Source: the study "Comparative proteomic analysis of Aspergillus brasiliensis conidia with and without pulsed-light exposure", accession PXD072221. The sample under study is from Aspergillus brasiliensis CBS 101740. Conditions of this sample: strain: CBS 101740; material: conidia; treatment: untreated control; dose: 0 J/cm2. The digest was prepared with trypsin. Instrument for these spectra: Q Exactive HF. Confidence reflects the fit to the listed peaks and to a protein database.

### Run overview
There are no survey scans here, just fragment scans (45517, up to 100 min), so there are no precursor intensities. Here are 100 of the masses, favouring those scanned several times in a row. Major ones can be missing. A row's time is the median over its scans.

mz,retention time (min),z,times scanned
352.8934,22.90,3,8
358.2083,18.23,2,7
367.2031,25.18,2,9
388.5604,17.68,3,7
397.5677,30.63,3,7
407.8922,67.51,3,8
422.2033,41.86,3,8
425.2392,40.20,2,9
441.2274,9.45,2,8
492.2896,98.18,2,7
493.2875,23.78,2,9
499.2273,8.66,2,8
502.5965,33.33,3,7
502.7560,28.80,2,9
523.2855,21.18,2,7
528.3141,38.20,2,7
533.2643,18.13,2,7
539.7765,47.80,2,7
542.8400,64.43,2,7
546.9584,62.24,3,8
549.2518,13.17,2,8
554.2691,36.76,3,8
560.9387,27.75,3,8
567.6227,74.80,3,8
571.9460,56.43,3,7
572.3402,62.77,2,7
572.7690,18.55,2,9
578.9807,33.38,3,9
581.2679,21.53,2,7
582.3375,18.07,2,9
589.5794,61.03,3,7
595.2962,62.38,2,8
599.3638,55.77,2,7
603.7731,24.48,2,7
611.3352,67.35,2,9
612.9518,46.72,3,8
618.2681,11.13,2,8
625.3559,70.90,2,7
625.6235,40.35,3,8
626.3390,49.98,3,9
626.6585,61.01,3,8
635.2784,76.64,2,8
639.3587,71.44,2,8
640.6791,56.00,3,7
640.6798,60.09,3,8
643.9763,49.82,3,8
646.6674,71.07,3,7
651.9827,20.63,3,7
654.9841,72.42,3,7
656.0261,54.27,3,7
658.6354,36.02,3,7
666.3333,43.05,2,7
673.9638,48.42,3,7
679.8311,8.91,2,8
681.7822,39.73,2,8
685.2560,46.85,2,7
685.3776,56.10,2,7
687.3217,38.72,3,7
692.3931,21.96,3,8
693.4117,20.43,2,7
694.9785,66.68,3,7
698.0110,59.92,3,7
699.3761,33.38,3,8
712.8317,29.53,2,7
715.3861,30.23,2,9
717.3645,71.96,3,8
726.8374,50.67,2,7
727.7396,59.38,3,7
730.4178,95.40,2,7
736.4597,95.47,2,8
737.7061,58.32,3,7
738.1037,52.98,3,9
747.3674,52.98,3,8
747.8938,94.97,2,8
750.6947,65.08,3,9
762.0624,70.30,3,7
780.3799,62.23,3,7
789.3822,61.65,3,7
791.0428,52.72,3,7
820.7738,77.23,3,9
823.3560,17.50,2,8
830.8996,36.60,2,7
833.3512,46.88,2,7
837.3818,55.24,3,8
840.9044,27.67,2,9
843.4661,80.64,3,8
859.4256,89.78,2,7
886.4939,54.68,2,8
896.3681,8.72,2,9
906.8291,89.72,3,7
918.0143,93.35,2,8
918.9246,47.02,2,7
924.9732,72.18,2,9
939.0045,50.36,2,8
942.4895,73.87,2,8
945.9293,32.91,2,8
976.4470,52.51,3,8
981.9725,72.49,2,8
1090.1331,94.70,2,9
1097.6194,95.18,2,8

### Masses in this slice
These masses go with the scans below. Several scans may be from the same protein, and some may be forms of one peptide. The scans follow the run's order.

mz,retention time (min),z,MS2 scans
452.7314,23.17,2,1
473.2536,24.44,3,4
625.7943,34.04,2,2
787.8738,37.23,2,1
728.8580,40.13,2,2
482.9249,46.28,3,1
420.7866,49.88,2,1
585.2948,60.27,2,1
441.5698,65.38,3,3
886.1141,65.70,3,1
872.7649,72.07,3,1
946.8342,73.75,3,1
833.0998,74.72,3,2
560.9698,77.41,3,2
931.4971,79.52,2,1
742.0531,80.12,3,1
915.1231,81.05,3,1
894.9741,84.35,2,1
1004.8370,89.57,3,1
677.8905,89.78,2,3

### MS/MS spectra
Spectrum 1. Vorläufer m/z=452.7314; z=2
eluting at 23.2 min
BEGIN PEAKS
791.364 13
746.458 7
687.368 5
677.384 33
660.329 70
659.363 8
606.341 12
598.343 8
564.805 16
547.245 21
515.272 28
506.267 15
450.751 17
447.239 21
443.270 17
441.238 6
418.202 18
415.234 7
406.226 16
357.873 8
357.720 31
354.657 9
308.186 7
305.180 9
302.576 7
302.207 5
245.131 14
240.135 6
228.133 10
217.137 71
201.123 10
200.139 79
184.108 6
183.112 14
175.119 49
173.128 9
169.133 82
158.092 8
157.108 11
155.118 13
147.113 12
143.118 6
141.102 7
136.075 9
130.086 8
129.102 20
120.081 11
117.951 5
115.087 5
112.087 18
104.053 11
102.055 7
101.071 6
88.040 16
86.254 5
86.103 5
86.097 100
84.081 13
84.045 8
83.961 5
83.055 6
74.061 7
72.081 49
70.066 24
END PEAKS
Ions assigned: 84.045 [immonium E-H2O]; 86.097 [immonium L/I]; 102.055 [immonium E]; 104.053 [immonium M]; 112.087 [immonium R-NH3]; 157.108 [y(1)-H2O]; 158.092 [y(1)-NH3]; 175.119 [y(1)]; 217.137 [a(2)]; 245.131 [b(2)]; 418.202 [y(3)]; 547.245 [y(4)]; 660.329 [y(5)]; 791.364 [y(6)]
Top hit: LMLENER 0.85 or something unlisted 0.15

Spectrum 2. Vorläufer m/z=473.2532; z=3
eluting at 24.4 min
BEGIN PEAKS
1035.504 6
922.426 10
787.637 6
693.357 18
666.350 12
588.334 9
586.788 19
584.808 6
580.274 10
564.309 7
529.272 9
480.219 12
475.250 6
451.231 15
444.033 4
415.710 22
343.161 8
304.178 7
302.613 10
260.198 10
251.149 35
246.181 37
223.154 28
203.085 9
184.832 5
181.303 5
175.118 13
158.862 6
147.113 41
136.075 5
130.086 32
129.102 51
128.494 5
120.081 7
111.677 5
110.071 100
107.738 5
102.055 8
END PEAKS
Ions assigned: 102.055 [immonium E]; 110.071 [immonium H]; 129.102 [y(1)-H2O]; 130.086 [y(1)-NH3]; 147.113 [y(1)]; 223.154 [a(2)]; 246.181 [y(2)]; 251.149 [b(2)]; 304.178 [b(3)-H2O]; 343.161 [int. LND]; 415.710 [b(7)++]; 451.231 [b(4)]; 475.250 [y(4)]; 480.219 [int. HLND]; 529.272 [b(9)++]; 564.309 [b(5)]; 586.788 [b(10)++]; 588.334 [y(5)]; 693.357 [b(6)]
Top hit: HLAEIEHLNDVK 0.99

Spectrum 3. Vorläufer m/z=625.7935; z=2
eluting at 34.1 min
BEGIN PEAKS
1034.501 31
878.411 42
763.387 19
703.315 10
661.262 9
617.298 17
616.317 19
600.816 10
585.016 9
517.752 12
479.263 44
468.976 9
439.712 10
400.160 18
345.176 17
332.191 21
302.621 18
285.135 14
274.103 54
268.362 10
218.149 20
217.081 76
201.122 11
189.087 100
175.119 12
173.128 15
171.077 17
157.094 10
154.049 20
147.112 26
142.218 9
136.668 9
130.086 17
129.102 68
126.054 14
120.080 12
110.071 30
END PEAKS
Ions assigned: 110.071 [immonium H]; 120.080 [immonium F]; 129.102 [y(1)-H2O]; 130.086 [y(1)-NH3]; 147.112 [y(1)]; 189.087 [a(2)]; 201.122 [y(2)-NH3]; 217.081 [b(2)]; 218.149 [y(2)]; 274.103 [b(3)]; 285.135 [int. FH]; 332.191 [y(3)]; 400.160 [int. DFH]; 439.712 [y(7)++]; 479.263 [y(4)]; 517.752 [y(9)++]; 616.317 [y(5)]; 763.387 [y(6)]; 878.411 [y(7)]; 1034.501 [y(9)]
Top hit: SEGVDFHFNAK 0.99

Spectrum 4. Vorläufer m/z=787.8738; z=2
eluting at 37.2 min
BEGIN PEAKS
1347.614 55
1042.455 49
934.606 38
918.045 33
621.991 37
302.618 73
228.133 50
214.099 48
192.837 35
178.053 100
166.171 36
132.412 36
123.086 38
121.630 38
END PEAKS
Ions assigned: 228.133 [b(2)]; 1042.455 [y(9)]; 1347.614 [y(12)]
Top hit: VQAAYDSLNYDTSK 0.60 or something unlisted 0.40

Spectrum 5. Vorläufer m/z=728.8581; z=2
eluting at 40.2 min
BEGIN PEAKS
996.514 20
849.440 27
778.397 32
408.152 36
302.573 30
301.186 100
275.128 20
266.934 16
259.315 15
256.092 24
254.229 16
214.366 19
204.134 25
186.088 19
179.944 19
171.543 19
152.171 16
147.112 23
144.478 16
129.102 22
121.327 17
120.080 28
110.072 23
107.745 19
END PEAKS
Ions assigned: 120.080 [immonium F]; 129.102 [y(1)-H2O]; 147.112 [y(1)]; 186.088 [b(2)]; 204.134 [y(2)]; 256.092 [b(3)-NH3]; 301.186 [y(3)]; 849.440 [y(9)]; 996.514 [y(10)]
Top hit: QGSSTFAGTFATPGK 0.99

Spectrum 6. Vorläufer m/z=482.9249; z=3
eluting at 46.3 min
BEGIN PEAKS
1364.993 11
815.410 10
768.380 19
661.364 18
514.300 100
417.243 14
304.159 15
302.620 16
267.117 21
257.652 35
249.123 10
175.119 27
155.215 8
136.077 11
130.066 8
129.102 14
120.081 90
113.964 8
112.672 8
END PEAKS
Ions assigned: 120.081 [immonium F]; 175.119 [y(1)]; 249.123 [int. TF]; 257.652 [y(4)++]; 304.159 [y(2)]; 417.243 [y(3)]; 514.300 [y(4)]; 661.364 [y(5)]; 768.380 [b(8)-H2O]
Top hit: DKELGAATFPLER 0.90

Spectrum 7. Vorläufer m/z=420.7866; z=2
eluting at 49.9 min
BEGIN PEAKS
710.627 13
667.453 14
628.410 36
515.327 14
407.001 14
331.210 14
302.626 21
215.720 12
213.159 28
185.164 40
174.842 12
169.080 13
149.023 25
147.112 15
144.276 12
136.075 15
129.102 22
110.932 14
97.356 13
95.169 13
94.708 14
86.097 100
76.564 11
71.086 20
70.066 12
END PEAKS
Ions assigned: 86.097 [immonium L/I]; 185.164 [a(2)]; 213.159 [b(2)]; 331.210 [y(3)]; 515.327 [y(5)]; 628.410 [y(6)]
Top hit: IVLAIVGR 0.90

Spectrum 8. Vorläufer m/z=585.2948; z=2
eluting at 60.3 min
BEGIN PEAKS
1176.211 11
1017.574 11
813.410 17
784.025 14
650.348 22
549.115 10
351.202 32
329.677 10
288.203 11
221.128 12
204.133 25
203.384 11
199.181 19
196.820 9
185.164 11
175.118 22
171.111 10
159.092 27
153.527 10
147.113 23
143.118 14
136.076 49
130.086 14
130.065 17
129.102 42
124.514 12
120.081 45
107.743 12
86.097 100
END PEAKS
Ions assigned: 86.097 [immonium L/I]; 120.081 [immonium F]; 129.102 [y(1)-H2O]; 130.086 [y(1)-NH3]; 136.076 [immonium Y]; 143.118 [int. GL-CO]; 147.113 [y(1)]; 171.111 [int. GL]; 204.133 [y(2)]; 351.202 [y(3)]; 650.348 [y(6)]; 813.410 [y(7)]
Top hit: EGGLYAEVFGK 0.99

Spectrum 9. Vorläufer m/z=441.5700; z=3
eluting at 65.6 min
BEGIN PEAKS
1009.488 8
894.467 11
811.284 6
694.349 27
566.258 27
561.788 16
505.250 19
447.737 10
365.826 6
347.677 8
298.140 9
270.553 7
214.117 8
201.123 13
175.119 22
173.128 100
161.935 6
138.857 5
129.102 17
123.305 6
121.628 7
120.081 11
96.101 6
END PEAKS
Ions assigned: 120.081 [immonium F]; 173.128 [a(2)]; 175.119 [y(1)]; 201.123 [b(2)]; 347.677 [y(5)++]; 447.737 [y(7)++]; 505.250 [y(8)++]; 561.788 [y(9)++]; 566.258 [y(4)]; 694.349 [y(5)]; 894.467 [y(7)]; 1009.488 [y(8)]
Top hit: SLLDSIKEFDR 0.99

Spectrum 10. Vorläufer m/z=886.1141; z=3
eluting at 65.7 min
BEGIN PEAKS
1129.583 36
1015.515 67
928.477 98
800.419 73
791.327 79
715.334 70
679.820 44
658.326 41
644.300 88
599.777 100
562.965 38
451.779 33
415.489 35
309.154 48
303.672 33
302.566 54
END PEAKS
Ions assigned: 599.777 [b(12)-H2O++]; 644.300 [b(13)++]; 679.820 [b(14)++]; 715.334 [b(15)++]; 791.327 [b(7)]; 800.419 [y(7)]; 928.477 [y(9)]; 1015.515 [y(10)]
Top hit: RVM[Oxidation]DGSEPGATVAAAVLSGAPTDLQAR 0.90

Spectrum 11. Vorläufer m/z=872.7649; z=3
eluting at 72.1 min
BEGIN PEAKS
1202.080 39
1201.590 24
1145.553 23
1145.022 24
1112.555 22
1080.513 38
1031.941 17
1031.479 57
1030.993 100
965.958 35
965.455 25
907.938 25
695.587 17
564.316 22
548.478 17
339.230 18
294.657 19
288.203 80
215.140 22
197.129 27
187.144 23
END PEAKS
Ions assigned: 187.144 [a(2)]; 197.129 [b(2)-H2O]; 215.140 [b(2)]; 288.203 [y(2)]; 564.316 [y(10)++]; 907.938 [y(16)++]; 965.455 [y(17)++]; 965.958 [y(17)++ iso1]; 1030.993 [y(18)++]; 1080.513 [y(19)++]; 1145.022 [y(20)++]; 1201.590 [y(21)++]
Top hit: ITLEVMDEESINDDRPLGSVDLR 0.90

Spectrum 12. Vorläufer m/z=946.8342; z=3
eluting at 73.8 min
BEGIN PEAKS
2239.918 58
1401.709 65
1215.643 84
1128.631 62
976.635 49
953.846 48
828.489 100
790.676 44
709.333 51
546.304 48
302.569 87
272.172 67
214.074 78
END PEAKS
Ions assigned: 272.172 [y(2)]; 828.489 [y(8)]; 1128.631 [y(10)]; 1215.643 [y(11)]; 1401.709 [y(13)]
Top hit: LTHNKPGTGALLSFADSNWGLSISVPR 0.60 or something unlisted 0.40

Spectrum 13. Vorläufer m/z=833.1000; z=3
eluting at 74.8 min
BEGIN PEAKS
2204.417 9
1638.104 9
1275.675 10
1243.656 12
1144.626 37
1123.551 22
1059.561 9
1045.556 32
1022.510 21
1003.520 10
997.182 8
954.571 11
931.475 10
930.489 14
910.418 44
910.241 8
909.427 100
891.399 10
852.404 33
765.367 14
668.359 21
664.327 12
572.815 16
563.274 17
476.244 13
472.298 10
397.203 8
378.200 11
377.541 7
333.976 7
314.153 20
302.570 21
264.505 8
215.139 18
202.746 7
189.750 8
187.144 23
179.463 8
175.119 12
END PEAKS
Ions assigned: 175.119 [y(1)]; 187.144 [a(2)]; 215.139 [b(2)]; 378.200 [b(3)]; 476.244 [y(4)]; 563.274 [y(5)]; 572.815 [b(10)++]; 664.327 [y(6)]; 765.367 [y(7)]; 852.404 [y(8)]; 909.427 [y(9)]; 1022.510 [y(10)]; 1045.556 [b(9)]; 1123.551 [y(11)]; 1144.626 [b(10)]; 1275.675 [b(11)]
Top hit: TIYVKPDDIVMVTLGSTTSATER 0.99

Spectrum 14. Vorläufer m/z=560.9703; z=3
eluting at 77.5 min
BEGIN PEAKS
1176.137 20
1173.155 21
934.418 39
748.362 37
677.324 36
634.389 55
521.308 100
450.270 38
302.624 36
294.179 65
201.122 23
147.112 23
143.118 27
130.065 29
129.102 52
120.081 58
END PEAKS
Ions assigned: 120.081 [immonium F]; 129.102 [y(1)-H2O]; 147.112 [y(1)]; 294.179 [y(2)]; 450.270 [y(4)]; 521.308 [y(5)]; 634.389 [y(6)]; 677.324 [b(7)]; 748.362 [b(8)]; 934.418 [b(10)]
Top hit: GGFKDTAAADLLAGVFK 0.99

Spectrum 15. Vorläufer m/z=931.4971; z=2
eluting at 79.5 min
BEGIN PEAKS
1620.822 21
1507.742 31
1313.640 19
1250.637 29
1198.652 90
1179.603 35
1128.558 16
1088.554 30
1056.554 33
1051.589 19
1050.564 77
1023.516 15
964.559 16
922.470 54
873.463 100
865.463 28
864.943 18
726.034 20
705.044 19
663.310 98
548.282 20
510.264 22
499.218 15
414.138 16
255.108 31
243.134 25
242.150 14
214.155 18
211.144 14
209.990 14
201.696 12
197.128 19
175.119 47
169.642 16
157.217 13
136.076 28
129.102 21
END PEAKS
Ions assigned: 136.076 [immonium Y]; 175.119 [y(1)]; 214.155 [a(2)]; 242.150 [b(2)]; 922.470 [precursor-H2O++]; 1050.564 [y(9)]; 1179.603 [y(10)]; 1250.637 [y(11)]; 1507.742 [y(13)]; 1620.822 [y(14)]
Top hit: QLLEQAEPYNFILGAR 0.90

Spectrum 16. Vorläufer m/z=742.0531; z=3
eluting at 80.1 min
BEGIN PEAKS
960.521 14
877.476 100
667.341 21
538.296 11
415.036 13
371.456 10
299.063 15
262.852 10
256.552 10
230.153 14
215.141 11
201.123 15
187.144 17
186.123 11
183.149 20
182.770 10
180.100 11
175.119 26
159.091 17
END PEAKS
Ions assigned: 175.119 [y(1)]; 187.144 [int. TI-CO]; 215.141 [int. TI]; 230.153 [b(2)]; 538.296 [y(4)]; 667.341 [y(5)]; 877.476 [y(7)]; 960.521 [y(8)-CH4SO]
Top hit: TKYTIYESVIM[Oxidation]PIESYLR as its M+2 isotope 0.90

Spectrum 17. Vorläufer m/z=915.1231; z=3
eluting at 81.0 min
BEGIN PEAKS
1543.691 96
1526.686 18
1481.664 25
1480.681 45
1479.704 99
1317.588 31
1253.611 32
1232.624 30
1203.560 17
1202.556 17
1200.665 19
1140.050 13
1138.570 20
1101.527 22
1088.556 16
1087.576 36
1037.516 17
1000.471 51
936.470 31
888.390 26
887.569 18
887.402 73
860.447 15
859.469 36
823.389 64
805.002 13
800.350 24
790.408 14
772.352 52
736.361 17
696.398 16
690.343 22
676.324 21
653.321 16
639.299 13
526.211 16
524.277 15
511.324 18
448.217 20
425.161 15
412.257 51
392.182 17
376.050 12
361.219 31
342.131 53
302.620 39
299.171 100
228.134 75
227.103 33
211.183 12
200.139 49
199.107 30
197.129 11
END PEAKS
Ions assigned: 199.107 [int. PE-CO]; 200.139 [a(2)]; 227.103 [int. PE]; 228.134 [b(2)]; 299.171 [b(3)]; 342.131 [int. PED]; 361.219 [y(3)]; 392.182 [int. YVE]; 412.257 [b(4)]; 448.217 [int. VGQY]; 511.324 [b(5)]; 524.277 [y(4)]; 653.321 [y(5)]; 696.398 [b(7)]; 736.361 [y(6)-CH4SO]; 772.352 [y(13)++]; 800.350 [y(6)]; 823.389 [y(7)-CH4SO]; 859.469 [b(8)]; 887.402 [y(7)]; 936.470 [y(8)-CH4SO]; 1000.471 [y(8)]; 1087.576 [b(10)]; 1101.527 [y(9)]; 1138.570 [y(10)-CH4SO]; 1200.665 [b(11)]; 1202.556 [y(10)]; 1203.560 [y(10) iso1]; 1317.588 [y(11)]; 1526.686 [y(13)-NH3]; 1543.691 [y(13)]
Top hit: NLALVGQYVEIPEDTTLSM[Oxidation]EYSVR 0.99

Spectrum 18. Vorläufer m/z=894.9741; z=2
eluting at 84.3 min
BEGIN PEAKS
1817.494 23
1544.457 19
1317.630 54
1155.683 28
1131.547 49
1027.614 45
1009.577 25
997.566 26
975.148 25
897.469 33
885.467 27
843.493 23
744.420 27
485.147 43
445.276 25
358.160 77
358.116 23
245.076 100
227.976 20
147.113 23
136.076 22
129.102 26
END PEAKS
Ions assigned: 129.102 [y(1)-H2O]; 147.113 [y(1)]; 358.116 [b(3)-H2O]; 445.276 [y(4)]; 744.420 [y(7)]; 843.493 [y(8)]; 885.467 [precursor-H2O++]; 1027.614 [y(10)]; 1155.683 [y(11)]
Top hit: QC[Carbamidomethyl]SSGLQAIVDIANALK as its M+1 isotope 0.90

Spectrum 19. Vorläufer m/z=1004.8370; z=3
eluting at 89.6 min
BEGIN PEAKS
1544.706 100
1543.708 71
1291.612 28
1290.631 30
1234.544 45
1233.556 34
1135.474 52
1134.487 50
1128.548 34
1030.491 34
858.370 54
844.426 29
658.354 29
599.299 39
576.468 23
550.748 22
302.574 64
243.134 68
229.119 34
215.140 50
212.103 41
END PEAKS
Ions assigned: 229.119 [b(2)]; 658.354 [y(6)]; 844.426 [y(8)]; 1030.491 [y(10)]; 1128.548 [y(21)++]; 1290.631 [y(12)]
Top hit: LDPTESINNMGTLVVHFLDAADLPSADR as its M+1 isotope 0.60 or something unlisted 0.40

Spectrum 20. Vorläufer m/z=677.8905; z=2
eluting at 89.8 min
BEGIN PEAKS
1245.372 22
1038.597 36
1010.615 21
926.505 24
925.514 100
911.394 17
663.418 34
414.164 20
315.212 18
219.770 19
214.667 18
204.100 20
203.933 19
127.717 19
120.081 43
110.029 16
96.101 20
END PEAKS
Ions assigned: 120.081 [immonium F]; 204.100 [y(3)]; 663.418 [b(6)]; 925.514 [b(8)]; 1038.597 [b(9)]
Top hit: HLLLSVFDLLGGA 0.90

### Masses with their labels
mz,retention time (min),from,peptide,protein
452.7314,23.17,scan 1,LMLENER,Oleate hydratase (A0A1L9U9A2)
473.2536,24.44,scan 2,HLAEIEHLNDVK,Oleate hydratase (A0A1L9U9A2)
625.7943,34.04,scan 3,SEGVDFHFNAK,Oleate hydratase (A0A1L9U9A2)
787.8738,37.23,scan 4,VQAAYDSLNYDTSK (uncertain),"Uncharacterized protein (A0A1L9UBI7), if the peptide is right"
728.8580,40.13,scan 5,QGSSTFAGTFATPGK,Tricalbin (A0A1L9U4F8)
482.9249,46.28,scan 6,DKELGAATFPLER,Tricalbin (A0A1L9U4F8)
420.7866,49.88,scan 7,IVLAIVGR,SCD domain-containing protein (A0A1L9U5D4)
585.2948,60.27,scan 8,EGGLYAEVFGK,SCD domain-containing protein (A0A1L9U5D4)
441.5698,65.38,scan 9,SLLDSIKEFDR,Oleate hydratase (A0A1L9U9A2)
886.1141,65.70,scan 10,RVM[Oxidation]DGSEPGATVAAAVLSGAPTDLQAR,"NADH dehydrogenase [ubiquinone] iron-sulfur protein 4, mitochondrial (A0A1L9V2U0)"
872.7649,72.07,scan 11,ITLEVMDEESINDDRPLGSVDLR,Tricalbin (A0A1L9U4F8)
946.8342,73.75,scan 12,LTHNKPGTGALLSFADSNWGLSISVPR (uncertain),"Oleate hydratase (A0A1L9U9A2), if the peptide is right"
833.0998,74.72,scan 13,TIYVKPDDIVMVTLGSTTSATER,Oleate hydratase (A0A1L9U9A2)
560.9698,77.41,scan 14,GGFKDTAAADLLAGVFK,acetyl-CoA C-acyltransferase (A0A1L9UH23)
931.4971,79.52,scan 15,QLLEQAEPYNFILGAR,Uncharacterized protein (A0A1L9UBI7)
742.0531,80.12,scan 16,TKYTIYESVIM[Oxidation]PIESYLR as its M+2 isotope,Oleate hydratase (A0A1L9U9A2)
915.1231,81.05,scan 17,NLALVGQYVEIPEDTTLSM[Oxidation]EYSVR,Oleate hydratase (A0A1L9U9A2)
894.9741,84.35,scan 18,QC[Carbamidomethyl]SSGLQAIVDIANALK as its M+1 isotope,acetyl-CoA C-acyltransferase (A0A1L9UH23)
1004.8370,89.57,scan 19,LDPTESINNMGTLVVHFLDAADLPSADR as its M+1 isotope (uncertain),"Tricalbin (A0A1L9U4F8), if the peptide is right"
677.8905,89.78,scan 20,HLLLSVFDLLGGA,Oleate hydratase (A0A1L9U9A2)

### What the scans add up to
- Scans 1, 2, 3, 9, 13, 16, 17 and 20: 8 peptides of Oleate hydratase (ASPBRDRAFT_133809, A0A1L9U9A2). These scans cover residues 98-108, 149-155, 201-212, 217-245, 273-295, 481-504 and 526-538 of its 538 residues. Scan 12 may belong here too.
- Scans 5, 6 and 11: 3 peptides of Tricalbin (ASPBRDRAFT_34995, A0A1L9U4F8). These scans cover residues 540-552, 806-828 and 1261-1275 of its 1539 residues. Scan 19 may belong here too.
- Scans 7 and 8: 2 peptides of SCD domain-containing protein (ASPBRDRAFT_137034, A0A1L9U5D4). These scans cover residues 163-173 and 1068-1075 of its 1217 residues.
- Scans 14 and 18: 2 peptides of acetyl-CoA C-acyltransferase (ASPBRDRAFT_153816, A0A1L9UH23). These scans cover residues 50-66 and 118-134 of its 419 residues.